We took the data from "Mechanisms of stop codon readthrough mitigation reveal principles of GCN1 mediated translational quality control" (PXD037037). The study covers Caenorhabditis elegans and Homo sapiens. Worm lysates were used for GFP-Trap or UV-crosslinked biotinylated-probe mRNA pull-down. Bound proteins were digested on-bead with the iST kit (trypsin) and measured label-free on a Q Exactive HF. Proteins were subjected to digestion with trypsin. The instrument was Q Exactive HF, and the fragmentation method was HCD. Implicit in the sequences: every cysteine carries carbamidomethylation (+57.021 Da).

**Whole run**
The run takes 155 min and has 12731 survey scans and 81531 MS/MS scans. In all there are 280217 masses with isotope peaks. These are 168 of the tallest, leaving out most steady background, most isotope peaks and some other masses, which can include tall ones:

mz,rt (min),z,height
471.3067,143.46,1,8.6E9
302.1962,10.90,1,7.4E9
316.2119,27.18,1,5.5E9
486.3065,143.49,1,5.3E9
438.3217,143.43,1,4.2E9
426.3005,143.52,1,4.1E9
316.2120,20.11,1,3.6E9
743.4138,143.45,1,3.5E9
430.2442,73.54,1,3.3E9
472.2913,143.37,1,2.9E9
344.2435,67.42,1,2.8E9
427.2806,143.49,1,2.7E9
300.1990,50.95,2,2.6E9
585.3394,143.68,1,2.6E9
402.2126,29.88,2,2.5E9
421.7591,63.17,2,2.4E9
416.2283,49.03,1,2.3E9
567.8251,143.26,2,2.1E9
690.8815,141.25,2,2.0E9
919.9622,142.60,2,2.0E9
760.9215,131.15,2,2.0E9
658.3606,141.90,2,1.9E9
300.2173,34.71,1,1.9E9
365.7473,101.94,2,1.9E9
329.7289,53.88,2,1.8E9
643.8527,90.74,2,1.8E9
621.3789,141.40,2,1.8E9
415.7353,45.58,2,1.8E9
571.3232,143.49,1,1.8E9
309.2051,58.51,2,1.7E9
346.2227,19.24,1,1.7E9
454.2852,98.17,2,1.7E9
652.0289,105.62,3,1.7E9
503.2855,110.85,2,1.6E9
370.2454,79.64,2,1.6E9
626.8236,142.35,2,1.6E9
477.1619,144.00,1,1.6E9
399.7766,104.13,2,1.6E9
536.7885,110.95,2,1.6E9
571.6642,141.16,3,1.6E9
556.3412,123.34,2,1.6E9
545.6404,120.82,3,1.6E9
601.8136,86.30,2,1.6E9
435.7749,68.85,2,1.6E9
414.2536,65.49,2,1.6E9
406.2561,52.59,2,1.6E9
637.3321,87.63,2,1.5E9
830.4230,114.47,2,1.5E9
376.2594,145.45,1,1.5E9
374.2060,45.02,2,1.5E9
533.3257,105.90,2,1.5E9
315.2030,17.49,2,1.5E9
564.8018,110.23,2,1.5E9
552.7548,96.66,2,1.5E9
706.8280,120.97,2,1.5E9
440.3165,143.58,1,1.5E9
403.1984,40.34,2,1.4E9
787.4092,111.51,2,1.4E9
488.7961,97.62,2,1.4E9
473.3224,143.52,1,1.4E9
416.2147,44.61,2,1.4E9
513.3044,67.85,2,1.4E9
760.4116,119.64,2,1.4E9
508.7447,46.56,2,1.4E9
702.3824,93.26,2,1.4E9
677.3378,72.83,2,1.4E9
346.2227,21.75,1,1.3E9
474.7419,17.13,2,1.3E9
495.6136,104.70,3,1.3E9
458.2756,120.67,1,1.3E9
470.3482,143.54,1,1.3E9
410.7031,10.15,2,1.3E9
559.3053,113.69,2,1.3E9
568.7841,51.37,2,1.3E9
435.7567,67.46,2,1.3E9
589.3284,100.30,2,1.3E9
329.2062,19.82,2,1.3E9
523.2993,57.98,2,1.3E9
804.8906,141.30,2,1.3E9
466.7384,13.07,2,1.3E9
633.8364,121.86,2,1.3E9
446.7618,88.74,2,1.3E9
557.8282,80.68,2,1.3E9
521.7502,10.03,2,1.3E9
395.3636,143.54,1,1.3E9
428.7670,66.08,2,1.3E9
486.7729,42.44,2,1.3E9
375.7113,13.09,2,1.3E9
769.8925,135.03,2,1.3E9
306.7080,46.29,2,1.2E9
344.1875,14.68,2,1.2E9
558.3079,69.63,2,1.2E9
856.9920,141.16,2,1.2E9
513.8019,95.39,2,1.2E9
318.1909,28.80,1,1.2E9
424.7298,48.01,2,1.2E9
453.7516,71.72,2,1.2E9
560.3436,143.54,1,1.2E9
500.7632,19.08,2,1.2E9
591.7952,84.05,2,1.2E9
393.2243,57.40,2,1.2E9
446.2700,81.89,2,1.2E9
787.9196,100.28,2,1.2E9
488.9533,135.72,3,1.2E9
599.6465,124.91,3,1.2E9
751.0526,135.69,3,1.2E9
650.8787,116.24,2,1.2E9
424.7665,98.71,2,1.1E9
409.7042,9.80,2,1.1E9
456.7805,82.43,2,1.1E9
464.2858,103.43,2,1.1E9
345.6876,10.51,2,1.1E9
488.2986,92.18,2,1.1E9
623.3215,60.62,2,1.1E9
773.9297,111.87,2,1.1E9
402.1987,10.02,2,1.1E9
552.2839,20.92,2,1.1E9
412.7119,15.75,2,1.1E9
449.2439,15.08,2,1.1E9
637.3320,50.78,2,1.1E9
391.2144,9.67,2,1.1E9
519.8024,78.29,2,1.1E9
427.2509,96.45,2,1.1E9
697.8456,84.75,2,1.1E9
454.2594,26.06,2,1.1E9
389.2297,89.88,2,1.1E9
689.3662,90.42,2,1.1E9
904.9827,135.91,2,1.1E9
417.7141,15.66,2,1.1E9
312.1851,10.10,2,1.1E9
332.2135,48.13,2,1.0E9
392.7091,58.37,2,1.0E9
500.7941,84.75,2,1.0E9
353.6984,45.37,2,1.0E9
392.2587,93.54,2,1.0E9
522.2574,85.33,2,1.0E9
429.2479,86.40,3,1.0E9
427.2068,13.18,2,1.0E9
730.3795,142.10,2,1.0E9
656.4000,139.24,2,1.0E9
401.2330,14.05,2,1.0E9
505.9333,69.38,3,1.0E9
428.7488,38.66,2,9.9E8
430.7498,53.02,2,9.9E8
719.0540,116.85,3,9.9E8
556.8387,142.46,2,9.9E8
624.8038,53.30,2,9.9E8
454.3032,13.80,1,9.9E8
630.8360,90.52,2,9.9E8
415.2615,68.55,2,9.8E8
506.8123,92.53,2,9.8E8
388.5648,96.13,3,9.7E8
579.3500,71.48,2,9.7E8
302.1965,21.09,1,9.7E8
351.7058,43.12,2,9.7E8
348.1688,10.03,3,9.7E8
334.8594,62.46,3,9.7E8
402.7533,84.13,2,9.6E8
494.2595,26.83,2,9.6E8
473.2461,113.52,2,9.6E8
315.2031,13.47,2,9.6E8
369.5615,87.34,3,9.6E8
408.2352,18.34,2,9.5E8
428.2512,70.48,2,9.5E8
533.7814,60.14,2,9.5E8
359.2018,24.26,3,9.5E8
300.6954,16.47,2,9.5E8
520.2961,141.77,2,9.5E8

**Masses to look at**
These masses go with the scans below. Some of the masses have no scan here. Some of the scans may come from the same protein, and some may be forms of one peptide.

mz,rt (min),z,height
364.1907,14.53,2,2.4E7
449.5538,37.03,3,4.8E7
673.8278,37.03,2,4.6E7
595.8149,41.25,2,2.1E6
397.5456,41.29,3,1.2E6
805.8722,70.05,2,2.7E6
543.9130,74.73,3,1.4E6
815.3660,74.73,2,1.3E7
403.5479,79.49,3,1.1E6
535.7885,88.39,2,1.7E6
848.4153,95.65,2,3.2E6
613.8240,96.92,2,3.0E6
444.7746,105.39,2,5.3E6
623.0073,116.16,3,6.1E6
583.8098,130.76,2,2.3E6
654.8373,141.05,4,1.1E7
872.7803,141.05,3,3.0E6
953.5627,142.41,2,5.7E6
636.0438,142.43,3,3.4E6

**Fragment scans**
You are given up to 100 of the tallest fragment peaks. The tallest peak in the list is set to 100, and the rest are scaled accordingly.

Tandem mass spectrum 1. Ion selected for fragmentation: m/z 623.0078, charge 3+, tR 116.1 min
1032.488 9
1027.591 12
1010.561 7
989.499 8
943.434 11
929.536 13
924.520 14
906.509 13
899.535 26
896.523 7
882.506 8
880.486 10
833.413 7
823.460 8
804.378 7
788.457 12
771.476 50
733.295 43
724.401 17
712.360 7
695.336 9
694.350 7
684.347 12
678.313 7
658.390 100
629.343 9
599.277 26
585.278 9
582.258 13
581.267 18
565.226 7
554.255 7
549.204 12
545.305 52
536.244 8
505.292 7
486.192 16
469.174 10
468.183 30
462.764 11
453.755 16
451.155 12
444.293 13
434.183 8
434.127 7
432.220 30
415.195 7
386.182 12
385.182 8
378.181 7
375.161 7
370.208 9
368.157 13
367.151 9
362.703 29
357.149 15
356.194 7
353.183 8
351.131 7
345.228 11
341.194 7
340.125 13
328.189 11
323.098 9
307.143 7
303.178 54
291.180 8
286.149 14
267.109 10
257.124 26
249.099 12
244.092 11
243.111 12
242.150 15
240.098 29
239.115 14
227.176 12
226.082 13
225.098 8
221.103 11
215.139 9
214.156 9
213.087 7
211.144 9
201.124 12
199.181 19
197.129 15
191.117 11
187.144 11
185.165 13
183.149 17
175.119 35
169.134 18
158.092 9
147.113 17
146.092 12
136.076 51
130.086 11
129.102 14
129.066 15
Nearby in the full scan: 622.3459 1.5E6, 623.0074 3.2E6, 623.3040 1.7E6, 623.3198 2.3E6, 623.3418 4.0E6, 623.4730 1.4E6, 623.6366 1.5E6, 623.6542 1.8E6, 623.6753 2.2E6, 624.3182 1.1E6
Assigned peaks: 658.390 -> y5+, 303.178 -> y2+, 545.305 -> y4+, 771.476 -> y6+, 175.119 -> y1+, 432.220 -> y3+, 468.183 -> b4-H2O+, 599.277 -> b5+, 899.535 -> y7+, 581.267 -> b5-H2O+, 486.192 -> b4+, 357.149 -> internal-NNQ, 286.149 -> y2-NH3+, 340.125 -> b3-H2O+, 226.082 -> b2-H2O+, 582.258 -> b5-NH3+, 1027.591 -> y8+, 244.092 -> b2+, 469.174 -> b4-NH3+, 158.092 -> y1-NH3+, 370.208 -> internal-LQQ, 695.336 -> b6-NH3+, 882.506 -> y7-NH3+, 385.182 -> internal-QQQ, 505.292 -> y8-H2O++, 1010.561 -> y8-NH3+, 415.195 -> y3-NH3+, 712.360 -> b6+, 694.350 -> b6-H2O+, 356.194 -> internal-NQL
Proposed peptide: ENNQLLQQQILLEQR
Reliability: almost certain

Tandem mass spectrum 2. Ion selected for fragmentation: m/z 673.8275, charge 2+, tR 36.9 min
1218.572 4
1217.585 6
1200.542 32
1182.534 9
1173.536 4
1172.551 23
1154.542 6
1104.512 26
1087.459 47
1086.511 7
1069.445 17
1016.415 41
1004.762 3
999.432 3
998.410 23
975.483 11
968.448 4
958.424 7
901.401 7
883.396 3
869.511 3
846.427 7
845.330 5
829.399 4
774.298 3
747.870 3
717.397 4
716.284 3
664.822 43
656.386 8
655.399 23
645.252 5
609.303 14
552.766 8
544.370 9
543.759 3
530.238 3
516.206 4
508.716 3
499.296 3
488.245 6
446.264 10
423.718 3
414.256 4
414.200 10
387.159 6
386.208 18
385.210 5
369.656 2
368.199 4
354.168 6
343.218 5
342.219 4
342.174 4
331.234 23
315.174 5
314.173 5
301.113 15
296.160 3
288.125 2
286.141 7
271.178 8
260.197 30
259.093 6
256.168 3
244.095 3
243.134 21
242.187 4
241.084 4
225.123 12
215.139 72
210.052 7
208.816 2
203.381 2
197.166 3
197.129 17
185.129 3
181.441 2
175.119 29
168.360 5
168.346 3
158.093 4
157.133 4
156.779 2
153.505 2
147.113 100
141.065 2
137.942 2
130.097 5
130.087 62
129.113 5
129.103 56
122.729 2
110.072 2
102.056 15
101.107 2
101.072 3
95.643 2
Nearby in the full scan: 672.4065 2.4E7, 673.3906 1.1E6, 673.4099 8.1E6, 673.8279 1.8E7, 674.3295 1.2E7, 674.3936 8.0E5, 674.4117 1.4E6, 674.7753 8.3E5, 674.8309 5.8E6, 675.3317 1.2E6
Assigned peaks: 147.113 -> y1+, 215.139 -> a2+, 130.087 -> y1-NH3+, 129.103 -> y1-H2O+, 1087.459 -> b9+, 664.822 -> precursor-H2O++, 1016.415 -> b8+, 1200.542 -> b10+, 260.197 -> y2+, 1104.512 -> y9+, 998.410 -> b8-H2O+, 331.234 -> y3+, 1172.551 -> a10+, 243.134 -> b2+, 1069.445 -> b9-H2O+, 102.056 -> a1+, 609.303 -> y10++, 225.123 -> b2-H2O+, 975.483 -> y8+, 446.264 -> y4+, 1182.534 -> b10-H2O+, 552.766 -> y9++, 901.401 -> b7+, 1086.511 -> y9-H2O+, 846.427 -> y7+, 259.093 -> internal-EE, 488.245 -> y8++, 1217.585 -> y10+, 354.168 -> b3-H2O+, 129.113 -> imm(R), 717.397 -> y6+, 829.399 -> y7-NH3+, 157.133 -> internal-AL-CO, 242.187 -> y2-H2O+, 516.206 -> internal-ERDD, 241.084 -> internal-EE-H2O, 883.396 -> b7-H2O+, 543.759 -> y9-H2O++, 508.716 -> b8++, 185.129 -> internal-AL, 423.718 -> y7++, 101.107 -> imm(K)
Proposed peptide: ELEEERDDALK
Reliability: almost certain

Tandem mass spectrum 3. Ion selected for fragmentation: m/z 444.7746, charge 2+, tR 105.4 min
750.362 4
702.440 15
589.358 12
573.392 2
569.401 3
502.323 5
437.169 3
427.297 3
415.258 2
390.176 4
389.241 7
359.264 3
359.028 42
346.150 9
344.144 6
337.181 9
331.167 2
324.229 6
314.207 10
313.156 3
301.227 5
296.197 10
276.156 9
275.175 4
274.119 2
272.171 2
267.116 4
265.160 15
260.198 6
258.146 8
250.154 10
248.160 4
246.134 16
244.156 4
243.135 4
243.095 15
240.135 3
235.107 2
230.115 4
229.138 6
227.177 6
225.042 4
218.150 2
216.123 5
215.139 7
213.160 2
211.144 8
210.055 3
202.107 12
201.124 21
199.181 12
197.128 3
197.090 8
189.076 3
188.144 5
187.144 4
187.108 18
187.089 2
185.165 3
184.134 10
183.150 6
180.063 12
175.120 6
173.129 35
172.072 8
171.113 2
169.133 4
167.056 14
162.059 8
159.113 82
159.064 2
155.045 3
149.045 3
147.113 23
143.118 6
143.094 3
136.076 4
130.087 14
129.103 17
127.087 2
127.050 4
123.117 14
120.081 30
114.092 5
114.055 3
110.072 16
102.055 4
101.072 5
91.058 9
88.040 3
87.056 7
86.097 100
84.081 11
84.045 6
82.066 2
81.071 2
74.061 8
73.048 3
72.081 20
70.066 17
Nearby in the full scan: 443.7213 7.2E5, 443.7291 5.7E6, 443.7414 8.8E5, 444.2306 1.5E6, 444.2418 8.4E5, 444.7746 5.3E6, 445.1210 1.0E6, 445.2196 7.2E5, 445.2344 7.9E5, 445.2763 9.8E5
Assigned peaks: 86.097 -> imm(L/I), 159.113 -> a2+, 147.113 -> y1+, 72.081 -> imm(V), 187.108 -> b2+, 129.103 -> y1-H2O+, 702.440 -> y6+, 130.087 -> y1-NH3+, 589.358 -> y5+, 84.081 -> imm(K-NH3), 314.207 -> internal-ISL, 296.197 -> internal-ISL-H2O, 276.156 -> y2+, 258.146 -> y2-H2O+, 389.241 -> y3+, 84.045 -> imm(E-H2O), 502.323 -> y4+, 102.055 -> imm(E)
Proposed peptide: SVISLLEK
Reliability: almost certain

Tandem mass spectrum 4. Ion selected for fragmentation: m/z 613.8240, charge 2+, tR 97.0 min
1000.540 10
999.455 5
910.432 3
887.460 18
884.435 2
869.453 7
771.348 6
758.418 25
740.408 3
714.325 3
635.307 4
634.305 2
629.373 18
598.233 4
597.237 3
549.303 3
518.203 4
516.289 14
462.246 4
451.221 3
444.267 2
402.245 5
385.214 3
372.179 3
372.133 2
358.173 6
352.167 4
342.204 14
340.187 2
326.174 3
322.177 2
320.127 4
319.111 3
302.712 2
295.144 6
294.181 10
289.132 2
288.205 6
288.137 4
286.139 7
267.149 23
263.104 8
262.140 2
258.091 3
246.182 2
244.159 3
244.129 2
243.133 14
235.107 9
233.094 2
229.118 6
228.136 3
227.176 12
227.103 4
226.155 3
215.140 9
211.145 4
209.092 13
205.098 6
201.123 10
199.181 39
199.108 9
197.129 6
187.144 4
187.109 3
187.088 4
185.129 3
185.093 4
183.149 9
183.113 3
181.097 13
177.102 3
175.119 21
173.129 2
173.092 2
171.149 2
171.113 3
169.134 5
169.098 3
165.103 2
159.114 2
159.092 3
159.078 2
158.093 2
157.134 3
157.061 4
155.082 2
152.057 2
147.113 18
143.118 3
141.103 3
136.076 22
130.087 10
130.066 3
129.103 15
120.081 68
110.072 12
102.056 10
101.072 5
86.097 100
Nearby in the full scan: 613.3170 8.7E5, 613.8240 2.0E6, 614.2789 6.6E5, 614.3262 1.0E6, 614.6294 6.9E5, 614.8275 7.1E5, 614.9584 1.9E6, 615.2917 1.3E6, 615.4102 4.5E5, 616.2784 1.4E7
Assigned peaks: 86.097 -> imm(L/I), 758.418 -> y6+, 175.119 -> y1+, 887.460 -> y7+, 629.373 -> y5+, 516.289 -> y4+, 209.092 -> b2-H2O+, 1000.540 -> y8+, 102.056 -> a1+, 199.108 -> a2+, 869.453 -> y7-H2O+, 288.205 -> y2+, 402.245 -> y3+, 227.103 -> b2+, 549.303 -> y9++, 372.179 -> internal-LEE, 451.221 -> b4-H2O+, 740.408 -> y6-H2O+, 158.093 -> y1-NH3+, 322.177 -> b3-H2O+, 340.187 -> b3+
Proposed peptide: EPLEELNNLR
Reliability: almost certain

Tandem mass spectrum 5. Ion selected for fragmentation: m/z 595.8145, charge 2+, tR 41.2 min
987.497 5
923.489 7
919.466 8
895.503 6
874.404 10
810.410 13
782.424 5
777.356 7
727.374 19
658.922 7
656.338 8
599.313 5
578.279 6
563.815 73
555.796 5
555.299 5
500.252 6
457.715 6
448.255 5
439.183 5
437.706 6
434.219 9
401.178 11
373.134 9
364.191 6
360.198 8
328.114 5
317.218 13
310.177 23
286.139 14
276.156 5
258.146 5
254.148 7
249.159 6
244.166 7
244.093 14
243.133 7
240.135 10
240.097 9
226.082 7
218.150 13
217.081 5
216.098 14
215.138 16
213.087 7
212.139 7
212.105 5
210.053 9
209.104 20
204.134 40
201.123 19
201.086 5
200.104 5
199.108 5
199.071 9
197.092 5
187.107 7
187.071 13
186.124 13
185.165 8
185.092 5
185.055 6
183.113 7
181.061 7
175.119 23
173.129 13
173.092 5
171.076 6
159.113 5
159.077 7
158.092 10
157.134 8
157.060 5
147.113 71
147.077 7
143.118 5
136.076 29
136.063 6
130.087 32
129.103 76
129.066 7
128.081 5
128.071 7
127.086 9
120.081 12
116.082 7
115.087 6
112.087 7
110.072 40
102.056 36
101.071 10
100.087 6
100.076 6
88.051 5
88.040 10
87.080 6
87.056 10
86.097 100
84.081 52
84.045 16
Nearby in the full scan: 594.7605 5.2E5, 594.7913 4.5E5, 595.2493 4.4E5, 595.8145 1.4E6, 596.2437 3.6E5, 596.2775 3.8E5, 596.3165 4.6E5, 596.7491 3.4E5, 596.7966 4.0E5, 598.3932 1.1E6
Assigned peaks: 86.097 -> imm(L/I), 129.103 -> y1-H2O+, 563.815 -> precursor-CH4SO++, 147.113 -> y1+, 84.081 -> imm(K-NH3), 204.134 -> y2+, 102.056 -> imm(E), 130.087 -> y1-NH3+, 727.374 -> b7+, 84.045 -> imm(E-H2O), 186.124 -> y2-H2O+, 810.410 -> b8-CH4SO+, 317.218 -> y3+, 401.178 -> b3+, 874.404 -> b8+, 88.040 -> imm(D), 656.338 -> b6+, 187.107 -> y2-NH3+, 923.489 -> b9-CH4SO+, 112.087 -> imm(R-NH3), 437.706 -> b8++, 364.191 -> b7++, 500.252 -> b4+, 987.497 -> b9+, 599.313 -> b5+
Proposed peptide: REDVVGAM(ox)LGK
Reliability: almost certain

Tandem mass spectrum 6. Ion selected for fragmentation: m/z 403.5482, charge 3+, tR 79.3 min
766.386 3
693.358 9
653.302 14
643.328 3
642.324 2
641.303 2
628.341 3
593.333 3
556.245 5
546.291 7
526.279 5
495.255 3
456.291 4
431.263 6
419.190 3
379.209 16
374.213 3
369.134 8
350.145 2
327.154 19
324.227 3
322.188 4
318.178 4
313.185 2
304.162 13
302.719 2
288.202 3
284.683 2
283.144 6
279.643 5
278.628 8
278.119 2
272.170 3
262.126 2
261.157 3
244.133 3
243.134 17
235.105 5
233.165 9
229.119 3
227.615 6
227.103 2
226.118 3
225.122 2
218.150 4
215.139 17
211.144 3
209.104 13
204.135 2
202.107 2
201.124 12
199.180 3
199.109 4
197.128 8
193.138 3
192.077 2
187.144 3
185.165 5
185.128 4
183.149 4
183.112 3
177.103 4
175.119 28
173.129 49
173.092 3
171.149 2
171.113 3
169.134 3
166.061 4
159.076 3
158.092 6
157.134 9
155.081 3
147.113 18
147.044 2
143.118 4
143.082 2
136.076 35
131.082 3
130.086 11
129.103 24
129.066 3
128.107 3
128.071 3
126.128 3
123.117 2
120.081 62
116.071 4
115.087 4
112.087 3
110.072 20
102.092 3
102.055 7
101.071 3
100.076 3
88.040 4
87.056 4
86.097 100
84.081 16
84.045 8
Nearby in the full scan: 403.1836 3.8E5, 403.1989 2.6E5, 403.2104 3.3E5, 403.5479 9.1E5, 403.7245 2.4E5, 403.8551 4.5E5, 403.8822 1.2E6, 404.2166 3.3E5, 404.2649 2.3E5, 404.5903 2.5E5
Assigned peaks: 86.097 -> imm(L/I), 173.129 -> a2+, 175.119 -> y1+, 110.072 -> imm(H), 327.154 -> y5++, 653.302 -> y5+, 304.162 -> y2+, 201.124 -> b2+, 278.628 -> y4++, 84.045 -> imm(E-H2O), 102.055 -> imm(E), 158.092 -> y1-NH3+, 556.245 -> y4+, 88.040 -> imm(D), 112.087 -> imm(R-NH3), 183.112 -> b2-H2O+, 419.190 -> y3+, 766.386 -> y6+, 350.145 -> internal-PHD
Proposed peptide: SLLELPHDER
Reliability: almost certain

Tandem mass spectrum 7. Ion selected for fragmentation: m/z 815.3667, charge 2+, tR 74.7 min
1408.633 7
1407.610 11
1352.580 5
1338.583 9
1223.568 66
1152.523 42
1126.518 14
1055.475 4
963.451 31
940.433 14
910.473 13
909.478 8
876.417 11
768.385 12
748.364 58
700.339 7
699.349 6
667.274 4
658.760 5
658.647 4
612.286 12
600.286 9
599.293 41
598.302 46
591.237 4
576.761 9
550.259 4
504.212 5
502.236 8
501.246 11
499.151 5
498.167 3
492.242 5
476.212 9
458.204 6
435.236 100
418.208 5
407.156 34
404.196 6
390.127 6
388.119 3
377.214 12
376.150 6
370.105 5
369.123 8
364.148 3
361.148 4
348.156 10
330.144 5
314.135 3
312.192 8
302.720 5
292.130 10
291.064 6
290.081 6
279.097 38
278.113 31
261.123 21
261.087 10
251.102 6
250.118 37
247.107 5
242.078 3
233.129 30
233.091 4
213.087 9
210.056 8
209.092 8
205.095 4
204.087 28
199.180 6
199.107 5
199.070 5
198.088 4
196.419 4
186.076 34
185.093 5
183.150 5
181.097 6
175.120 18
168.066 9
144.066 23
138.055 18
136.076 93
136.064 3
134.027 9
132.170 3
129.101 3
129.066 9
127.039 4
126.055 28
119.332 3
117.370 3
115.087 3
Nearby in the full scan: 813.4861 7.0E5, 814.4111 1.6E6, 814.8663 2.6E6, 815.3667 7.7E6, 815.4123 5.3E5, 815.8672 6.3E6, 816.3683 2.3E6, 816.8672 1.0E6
Assigned peaks: 435.236 -> y3+, 136.076 -> imm(Y), 1223.568 -> y10+, 748.364 -> y6+, 407.156 -> b4+, 963.451 -> y8+, 175.120 -> y1+, 1126.518 -> y9+, 612.286 -> y10++, 876.417 -> y7+, 292.130 -> b3+, 348.156 -> internal-PYS, 476.212 -> a5+, 1338.583 -> y11+, 129.066 -> b2+, 376.150 -> internal-YDP, 504.212 -> b5+, 418.208 -> y3-NH3+, 330.144 -> internal-PYS-H2O, 550.259 -> y4+, 667.274 -> b6+, 314.135 -> internal-PTD
Proposed peptide: GAYDPYSQPTDPYR
Reliability: almost certain

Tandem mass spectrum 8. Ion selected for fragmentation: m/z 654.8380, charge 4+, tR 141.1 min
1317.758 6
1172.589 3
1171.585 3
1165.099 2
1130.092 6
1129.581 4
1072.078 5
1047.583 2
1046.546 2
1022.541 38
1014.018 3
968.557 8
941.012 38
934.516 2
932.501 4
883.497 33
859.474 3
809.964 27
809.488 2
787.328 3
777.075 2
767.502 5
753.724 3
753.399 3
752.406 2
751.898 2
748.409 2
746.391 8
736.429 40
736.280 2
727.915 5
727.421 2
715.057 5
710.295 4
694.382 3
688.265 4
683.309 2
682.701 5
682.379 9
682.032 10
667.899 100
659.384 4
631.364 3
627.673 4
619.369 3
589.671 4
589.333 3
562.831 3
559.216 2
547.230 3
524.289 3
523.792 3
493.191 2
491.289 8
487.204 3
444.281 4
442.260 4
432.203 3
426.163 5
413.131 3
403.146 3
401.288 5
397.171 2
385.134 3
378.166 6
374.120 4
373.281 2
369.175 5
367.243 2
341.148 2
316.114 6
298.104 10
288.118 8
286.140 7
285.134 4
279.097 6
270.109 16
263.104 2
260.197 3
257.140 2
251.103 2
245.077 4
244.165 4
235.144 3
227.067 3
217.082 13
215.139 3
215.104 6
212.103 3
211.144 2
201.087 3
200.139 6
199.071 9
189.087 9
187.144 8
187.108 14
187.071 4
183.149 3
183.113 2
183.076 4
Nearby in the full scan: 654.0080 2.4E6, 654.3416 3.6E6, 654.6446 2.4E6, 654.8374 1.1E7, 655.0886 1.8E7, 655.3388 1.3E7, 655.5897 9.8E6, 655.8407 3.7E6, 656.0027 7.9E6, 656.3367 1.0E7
Assigned peaks: 667.899 -> y11++, 736.429 -> y12++, 941.012 -> y15++, 1022.541 -> y16++, 883.497 -> y14++, 809.964 -> y13++, 270.109 -> b3-H2O+, 187.108 -> internal-DV-CO, 217.082 -> internal-SE, 298.104 -> internal-EAD-H2O, 682.032 -> y16+++, 199.071 -> internal-SE-H2O, 189.087 -> internal-SE-CO, 491.289 -> y12+++, 288.118 -> b3+, 968.557 -> y8+, 286.140 -> internal-ADV, 279.097 -> internal-YD, 1317.758 -> y11-NH3+, 378.166 -> internal-DVY, 1130.092 -> y18++ M+1, 316.114 -> internal-EAD, 215.104 -> internal-DV, 1072.078 -> y17++, 401.288 -> y3+, 426.163 -> internal-YDF, 715.057 -> y17+++, 727.915 -> y12-NH3++, 183.076 -> internal-EA-H2O, 285.134 -> internal-FH, 627.673 -> y15+++, 187.071 -> internal-AD, 589.671 -> y14+++ M+1, 932.501 -> y15-NH3++, 1129.581 -> y18++, 659.384 -> y11-NH3++, 619.369 -> y10++, 403.146 -> internal-SEAD, 201.087 -> internal-EA, 1014.018 -> y16-NH3++, 562.831 -> y9++, 589.333 -> y14+++, 432.203 -> internal-FFH, 753.399 -> y18+++, 212.103 -> internal-PN, 183.149 -> internal-PI-CO, 547.230 -> internal-DFFH, 727.421 -> y12-H2O++, 493.191 -> internal-DVYD, 251.103 -> internal-YD-CO, 777.075 -> y19+++, 257.140 -> internal-FH-CO, 211.144 -> internal-PI, 341.148 -> b4-H2O+, 367.243 -> internal-PIR, 1165.099 -> y19++, 263.104 -> internal-DF
Proposed peptide: ASEADVYDFFHPIRPNQVELLR
Reliability: almost certain

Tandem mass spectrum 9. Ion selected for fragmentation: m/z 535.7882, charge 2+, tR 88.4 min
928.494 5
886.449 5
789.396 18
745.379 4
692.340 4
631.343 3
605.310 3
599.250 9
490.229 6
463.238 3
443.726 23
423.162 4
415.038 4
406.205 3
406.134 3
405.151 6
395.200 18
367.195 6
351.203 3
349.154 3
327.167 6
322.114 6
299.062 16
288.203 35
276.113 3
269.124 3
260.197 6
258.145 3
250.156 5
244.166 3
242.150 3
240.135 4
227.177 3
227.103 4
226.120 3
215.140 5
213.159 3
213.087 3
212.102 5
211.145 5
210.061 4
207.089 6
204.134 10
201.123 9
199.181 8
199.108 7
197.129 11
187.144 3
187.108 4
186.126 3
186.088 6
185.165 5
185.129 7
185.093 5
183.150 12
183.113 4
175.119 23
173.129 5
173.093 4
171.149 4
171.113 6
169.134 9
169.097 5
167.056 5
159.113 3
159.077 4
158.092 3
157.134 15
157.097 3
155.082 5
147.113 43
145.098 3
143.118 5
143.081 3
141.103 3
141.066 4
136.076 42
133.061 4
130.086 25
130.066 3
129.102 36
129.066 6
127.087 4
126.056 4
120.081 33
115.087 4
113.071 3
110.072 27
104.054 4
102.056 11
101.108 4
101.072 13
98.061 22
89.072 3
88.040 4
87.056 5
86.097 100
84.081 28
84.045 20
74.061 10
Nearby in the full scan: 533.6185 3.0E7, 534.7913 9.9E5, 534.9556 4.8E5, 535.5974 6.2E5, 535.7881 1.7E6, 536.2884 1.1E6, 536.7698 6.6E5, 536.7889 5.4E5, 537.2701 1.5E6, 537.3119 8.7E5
Assigned peaks: 86.097 -> imm(L/I), 288.203 -> y2+, 175.119 -> y1+, 443.726 -> y8++, 789.396 -> y7+, 395.200 -> y7++, 157.134 -> a2+, 599.250 -> internal-PPSMAD, 185.129 -> b2+, 886.449 -> y8+, 692.340 -> y6+, 88.040 -> imm(D), 104.054 -> imm(M), 158.092 -> y1-NH3+, 605.310 -> y5+
Proposed peptide: AIPPSMADLR
Reliability: almost certain

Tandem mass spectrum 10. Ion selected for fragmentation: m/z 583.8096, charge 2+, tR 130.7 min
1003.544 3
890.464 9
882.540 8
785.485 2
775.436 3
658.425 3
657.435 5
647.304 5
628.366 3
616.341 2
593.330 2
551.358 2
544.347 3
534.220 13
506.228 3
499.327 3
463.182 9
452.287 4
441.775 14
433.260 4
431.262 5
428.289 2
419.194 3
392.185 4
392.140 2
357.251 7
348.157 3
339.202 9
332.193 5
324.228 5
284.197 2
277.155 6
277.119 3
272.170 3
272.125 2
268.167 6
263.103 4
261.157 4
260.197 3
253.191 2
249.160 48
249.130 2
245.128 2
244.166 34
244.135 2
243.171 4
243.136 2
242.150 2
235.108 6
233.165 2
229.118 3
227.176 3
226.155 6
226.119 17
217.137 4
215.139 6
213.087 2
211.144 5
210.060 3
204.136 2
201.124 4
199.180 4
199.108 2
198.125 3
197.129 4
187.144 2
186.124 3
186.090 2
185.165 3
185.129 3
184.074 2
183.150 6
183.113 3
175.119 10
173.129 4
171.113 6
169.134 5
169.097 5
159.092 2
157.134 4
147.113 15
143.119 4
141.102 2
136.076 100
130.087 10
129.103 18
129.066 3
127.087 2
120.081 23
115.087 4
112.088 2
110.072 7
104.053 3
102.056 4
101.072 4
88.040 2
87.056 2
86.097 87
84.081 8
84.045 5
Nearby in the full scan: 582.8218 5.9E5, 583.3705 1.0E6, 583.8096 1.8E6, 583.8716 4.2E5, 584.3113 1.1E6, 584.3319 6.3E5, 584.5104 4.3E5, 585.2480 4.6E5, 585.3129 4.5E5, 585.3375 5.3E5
Assigned peaks: 136.076 -> imm(Y), 86.097 -> imm(L/I), 249.160 -> a2+, 244.166 -> y2+, 120.081 -> imm(F), 129.103 -> y1-H2O+, 147.113 -> y1+, 130.087 -> y1-NH3+, 890.464 -> y8+, 463.182 -> internal-DFEA, 84.081 -> imm(K-NH3), 357.251 -> y3+, 277.155 -> b2+, 226.155 -> y2-H2O+, 183.150 -> internal-LP-CO, 235.108 -> internal-DF-CO, 211.144 -> internal-LP, 84.045 -> imm(E-H2O), 102.056 -> imm(E), 201.124 -> internal-LD-CO, 157.134 -> internal-AL-CO, 392.185 -> b3+, 263.103 -> internal-DF, 229.118 -> internal-LD, 499.327 -> y5+, 775.436 -> y7+, 628.366 -> y6+, 1003.544 -> y9+, 185.129 -> internal-AL, 419.194 -> internal-FEAA, 277.119 -> internal-FE, 348.157 -> internal-FEA, 272.125 -> internal-EAA, 428.289 -> y4+, 88.040 -> imm(D)
Proposed peptide: YLDFEAALPK
Reliability: almost certain

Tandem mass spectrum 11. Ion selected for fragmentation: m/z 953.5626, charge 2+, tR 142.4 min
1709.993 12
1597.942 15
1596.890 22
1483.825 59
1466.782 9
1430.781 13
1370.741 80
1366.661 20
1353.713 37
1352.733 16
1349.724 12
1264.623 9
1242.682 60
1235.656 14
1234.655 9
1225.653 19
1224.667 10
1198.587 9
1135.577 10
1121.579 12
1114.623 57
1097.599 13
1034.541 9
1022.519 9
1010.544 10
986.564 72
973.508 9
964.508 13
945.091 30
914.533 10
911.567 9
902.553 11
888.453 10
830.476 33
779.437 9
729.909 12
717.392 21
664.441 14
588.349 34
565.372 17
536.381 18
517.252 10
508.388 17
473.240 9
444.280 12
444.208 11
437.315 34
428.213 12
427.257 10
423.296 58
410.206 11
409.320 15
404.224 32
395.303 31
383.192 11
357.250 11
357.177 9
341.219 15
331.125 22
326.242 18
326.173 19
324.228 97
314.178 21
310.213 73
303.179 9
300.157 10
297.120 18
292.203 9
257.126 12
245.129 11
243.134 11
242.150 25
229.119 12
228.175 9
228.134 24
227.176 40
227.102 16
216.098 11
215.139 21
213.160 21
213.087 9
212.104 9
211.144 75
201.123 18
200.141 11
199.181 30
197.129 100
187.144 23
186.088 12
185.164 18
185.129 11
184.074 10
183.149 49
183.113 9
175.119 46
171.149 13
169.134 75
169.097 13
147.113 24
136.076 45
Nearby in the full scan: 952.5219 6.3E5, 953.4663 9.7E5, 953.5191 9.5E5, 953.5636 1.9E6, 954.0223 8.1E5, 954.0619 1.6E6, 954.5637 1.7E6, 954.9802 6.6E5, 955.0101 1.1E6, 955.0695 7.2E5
Assigned peaks: 197.129 -> b2+, 324.228 -> internal-PLL, 1370.741 -> y12+, 169.134 -> a2+, 211.144 -> internal-PL, 310.213 -> b3+, 986.564 -> y9+, 1242.682 -> y11+, 1483.825 -> y13+, 423.296 -> b4+, 1114.623 -> y10+, 183.149 -> internal-PL-CO, 175.119 -> y1+, 227.176 -> internal-LL, 1353.713 -> y12-NH3+, 437.315 -> internal-PLLL, 588.349 -> y5+, 830.476 -> y7+, 404.224 -> y3+, 395.303 -> a4+, 199.181 -> internal-LL-CO, 242.150 -> internal-LQ, 187.144 -> internal-IT-CO, 213.160 -> internal-VL, 717.392 -> y6+, 215.139 -> internal-IT, 1225.653 -> y11-NH3+, 185.164 -> internal-VL-CO, 536.381 -> b5+, 508.388 -> a5+, 565.372 -> internal-PLLLQ, 1352.733 -> y12-H2O+, 664.441 -> b6+, 1097.599 -> y10-NH3+, 257.126 -> internal-QQ, 186.088 -> internal-QG, 1709.993 -> y15+, 185.129 -> internal-AI, 243.134 -> internal-LE, 902.553 -> b8-H2O+, 1224.667 -> y11-H2O+, 427.257 -> internal-LEAI, 292.203 -> b3-H2O+, 303.179 -> y2+
Proposed peptide: VPLLLQQQGVLEAITQR
Reliability: almost certain

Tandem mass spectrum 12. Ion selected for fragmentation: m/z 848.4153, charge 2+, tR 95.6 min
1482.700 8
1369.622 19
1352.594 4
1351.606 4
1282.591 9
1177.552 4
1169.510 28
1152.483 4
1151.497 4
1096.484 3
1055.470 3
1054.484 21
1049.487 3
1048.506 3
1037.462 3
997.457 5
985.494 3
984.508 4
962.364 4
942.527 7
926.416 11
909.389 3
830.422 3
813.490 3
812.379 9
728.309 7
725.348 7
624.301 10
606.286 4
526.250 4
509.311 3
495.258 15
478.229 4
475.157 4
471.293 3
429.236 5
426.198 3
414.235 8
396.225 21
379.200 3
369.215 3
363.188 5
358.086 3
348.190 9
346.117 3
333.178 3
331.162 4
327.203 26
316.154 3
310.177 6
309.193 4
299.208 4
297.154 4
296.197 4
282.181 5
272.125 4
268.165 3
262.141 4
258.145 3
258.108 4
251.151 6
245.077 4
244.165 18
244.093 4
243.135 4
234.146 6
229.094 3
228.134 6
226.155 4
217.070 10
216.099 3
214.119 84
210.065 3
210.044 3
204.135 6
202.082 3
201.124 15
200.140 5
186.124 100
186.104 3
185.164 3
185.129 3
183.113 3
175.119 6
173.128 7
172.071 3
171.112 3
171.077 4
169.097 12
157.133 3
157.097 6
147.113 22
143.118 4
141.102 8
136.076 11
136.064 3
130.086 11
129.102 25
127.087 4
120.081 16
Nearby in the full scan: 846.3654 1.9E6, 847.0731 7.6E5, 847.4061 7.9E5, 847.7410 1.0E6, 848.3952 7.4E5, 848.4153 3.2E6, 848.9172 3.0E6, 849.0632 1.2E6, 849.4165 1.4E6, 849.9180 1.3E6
Assigned peaks: 186.124 -> a2+, 214.119 -> b2+, 1169.510 -> y11+, 327.203 -> b3+, 129.102 -> y1-H2O+, 147.113 -> y1+, 1054.484 -> y10+, 396.225 -> b4-H2O+, 1369.622 -> y13+, 120.081 -> imm(F), 495.258 -> y4+, 201.124 -> internal-LS, 926.416 -> y8+, 130.086 -> y1-NH3+, 624.301 -> y5+, 1282.591 -> y12+, 812.379 -> y7+, 348.190 -> y3+, 1482.700 -> y14+, 414.235 -> b4+, 725.348 -> y6+, 173.128 -> internal-LS-CO, 234.146 -> y2+, 310.177 -> b3-NH3+, 997.457 -> y9+, 429.236 -> internal-LSID, 606.286 -> y5-H2O+, 244.093 -> internal-DGA, 1151.497 -> y11-H2O+, 1352.594 -> y13-NH3+, 1152.483 -> y11-NH3+, 1351.606 -> y13-H2O+, 299.208 -> a3+, 309.193 -> b3-H2O+, 331.162 -> y3-NH3+, 478.229 -> y4-NH3+, 183.113 -> internal-LS-H2O, 909.389 -> y8-NH3+, 202.082 -> internal-NS, 509.311 -> b5-H2O+, 1037.462 -> y10-NH3+
Proposed peptide: NVLSIDGANSTEFNSK
Reliability: almost certain

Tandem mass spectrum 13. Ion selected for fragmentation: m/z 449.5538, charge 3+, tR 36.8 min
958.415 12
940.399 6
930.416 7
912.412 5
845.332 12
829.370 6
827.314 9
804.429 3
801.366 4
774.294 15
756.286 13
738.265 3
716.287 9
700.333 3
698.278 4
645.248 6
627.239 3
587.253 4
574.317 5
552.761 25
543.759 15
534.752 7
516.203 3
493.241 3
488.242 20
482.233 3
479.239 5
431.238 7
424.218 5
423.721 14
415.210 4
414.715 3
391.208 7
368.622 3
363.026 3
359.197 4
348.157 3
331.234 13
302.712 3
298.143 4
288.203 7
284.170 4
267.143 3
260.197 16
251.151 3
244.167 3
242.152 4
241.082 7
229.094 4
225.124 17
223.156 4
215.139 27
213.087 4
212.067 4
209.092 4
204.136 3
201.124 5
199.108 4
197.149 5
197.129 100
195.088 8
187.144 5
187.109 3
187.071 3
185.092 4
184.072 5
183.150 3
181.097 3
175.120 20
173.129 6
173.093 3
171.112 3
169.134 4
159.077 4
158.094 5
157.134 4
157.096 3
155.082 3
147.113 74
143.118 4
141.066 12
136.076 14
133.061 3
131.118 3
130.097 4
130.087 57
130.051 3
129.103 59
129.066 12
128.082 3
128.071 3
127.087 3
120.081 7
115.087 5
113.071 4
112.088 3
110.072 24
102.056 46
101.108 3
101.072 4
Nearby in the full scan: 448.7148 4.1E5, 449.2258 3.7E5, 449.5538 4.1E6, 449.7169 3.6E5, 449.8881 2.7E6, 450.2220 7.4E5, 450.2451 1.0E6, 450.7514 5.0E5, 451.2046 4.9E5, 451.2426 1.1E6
Same neutral mass as scan 2, at another charge and at about the same time. Recurring here: scan 2's y1+, y2+, y3+, y7++, y8++ and y9++.
Assigned peaks: 147.113 -> y1+, 129.103 -> y1-H2O+, 130.087 -> y1-NH3+, 102.056 -> a1+, 215.139 -> a2+, 552.761 -> y9++, 488.242 -> y8++, 225.124 -> b2-H2O+, 260.197 -> y2+, 543.759 -> y9-H2O++, 423.721 -> y7++, 331.234 -> y3+, 479.239 -> y8-H2O++, 415.210 -> y7-NH3++, 359.197 -> y6++, 414.715 -> y7-H2O++, 101.108 -> imm(K), 112.088 -> imm(R-NH3), 516.203 -> internal-ERDD
Proposed peptide: ELEEERDDALK
Reliability: almost certain

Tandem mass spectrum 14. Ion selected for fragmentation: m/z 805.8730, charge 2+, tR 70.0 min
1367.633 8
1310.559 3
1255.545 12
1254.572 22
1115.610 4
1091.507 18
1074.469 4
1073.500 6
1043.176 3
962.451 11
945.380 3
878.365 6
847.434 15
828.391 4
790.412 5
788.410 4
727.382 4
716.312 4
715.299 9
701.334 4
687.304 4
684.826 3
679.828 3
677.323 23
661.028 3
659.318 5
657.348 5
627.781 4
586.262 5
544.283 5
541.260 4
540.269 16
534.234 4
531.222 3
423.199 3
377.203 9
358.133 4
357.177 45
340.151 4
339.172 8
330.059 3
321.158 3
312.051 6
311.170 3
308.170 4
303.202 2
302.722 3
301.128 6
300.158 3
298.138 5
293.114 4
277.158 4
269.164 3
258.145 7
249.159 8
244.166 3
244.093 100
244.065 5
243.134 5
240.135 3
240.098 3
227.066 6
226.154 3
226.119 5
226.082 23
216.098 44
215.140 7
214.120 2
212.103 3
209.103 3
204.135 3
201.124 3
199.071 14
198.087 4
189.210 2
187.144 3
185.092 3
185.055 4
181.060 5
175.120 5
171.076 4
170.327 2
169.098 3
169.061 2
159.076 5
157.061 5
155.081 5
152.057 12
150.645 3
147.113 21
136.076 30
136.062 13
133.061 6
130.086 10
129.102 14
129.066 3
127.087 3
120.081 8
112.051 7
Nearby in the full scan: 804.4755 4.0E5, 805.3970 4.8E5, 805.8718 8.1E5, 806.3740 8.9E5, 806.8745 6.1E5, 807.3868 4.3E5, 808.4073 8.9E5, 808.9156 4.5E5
Assigned peaks: 244.093 -> b2+, 357.177 -> b3+, 216.098 -> a2+, 136.076 -> imm(Y), 677.323 -> y5+, 226.082 -> b2-H2O+, 1254.572 -> y10+, 147.113 -> y1+, 1091.507 -> y9+, 540.269 -> y4+, 847.434 -> y7+, 129.102 -> y1-H2O+, 962.451 -> y8+, 130.086 -> y1-NH3+, 377.203 -> y3+, 1367.633 -> y11+, 339.172 -> b3-H2O+, 258.145 -> y2-H2O+, 215.140 -> internal-EL-CO, 1073.500 -> y9-H2O+, 227.066 -> b2-NH3+, 301.128 -> internal-HY, 243.134 -> internal-EL, 790.412 -> y6+, 659.318 -> y5-H2O+, 1074.469 -> y9-NH3+, 340.151 -> b3-NH3+, 627.781 -> y10++, 293.114 -> internal-YE, 308.170 -> internal-GIH, 531.222 -> internal-HYTE, 423.199 -> internal-DGIH
Proposed peptide: NELYEDGIHYTEK
Reliability: almost certain

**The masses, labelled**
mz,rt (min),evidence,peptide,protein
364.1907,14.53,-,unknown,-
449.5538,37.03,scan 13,ELEEERDDALK,mdh-1
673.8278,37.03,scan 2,ELEEERDDALK,mdh-1
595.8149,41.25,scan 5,REDVVGAM(ox)LGK,ctps-1
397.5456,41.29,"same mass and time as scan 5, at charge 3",REDVVGAM(ox)LGK,ctps-1
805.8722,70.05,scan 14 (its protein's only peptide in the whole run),NELYEDGIHYTEK,glrx-22 (rests on one peptide)
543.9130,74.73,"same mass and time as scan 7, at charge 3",GAYDPYSQPTDPYR,hrpf-1
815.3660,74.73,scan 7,GAYDPYSQPTDPYR,hrpf-1
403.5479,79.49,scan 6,SLLELPHDER,unc-68
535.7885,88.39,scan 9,AIPPSMADLR,oxa-1
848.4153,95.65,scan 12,NVLSIDGANSTEFNSK,ctps-1
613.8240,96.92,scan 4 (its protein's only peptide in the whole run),EPLEELNNLR,hcp-1 (rests on one peptide)
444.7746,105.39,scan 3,SVISLLEK,unc-68
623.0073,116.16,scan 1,ENNQLLQQQILLEQR,oxa-1
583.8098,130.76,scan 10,YLDFEAALPK,Glycosyl hydrolase family 63 C-terminal domain-containing protein (Q21662)
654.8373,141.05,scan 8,ASEADVYDFFHPIRPNQVELLR,hrpf-1
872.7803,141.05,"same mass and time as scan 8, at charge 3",ASEADVYDFFHPIRPNQVELLR,hrpf-1
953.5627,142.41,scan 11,VPLLLQQQGVLEAITQR,ctps-1
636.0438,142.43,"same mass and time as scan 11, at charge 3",VPLLLQQQGVLEAITQR,ctps-1

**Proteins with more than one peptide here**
- Scans 1 and 9: 2 peptides of Membrane insertase YidC/Oxa/ALB C-terminal domain-containing protein (oxa-1, O02207). These scans cover residues 155-169 and 340-349 of its 366 residues.
- Scans 3 and 6: 2 peptides of Ryanodine receptor (unc-68, A0A2C9C3E8). These scans cover residues 594-601 and 1395-1404 of its 5202 residues.
- Scans 5, 11 and 12: 3 peptides of CTP synthase (ctps-1, A0A8S4QD99). These scans cover residues 277-293, 439-454 and 662-672 of its 690 residues.
- Scans 7 and 8: 2 peptides of RRM domain-containing protein (hrpf-1, Q9BIB7). These scans cover residues 232-245 and 482-503 of its 549 residues.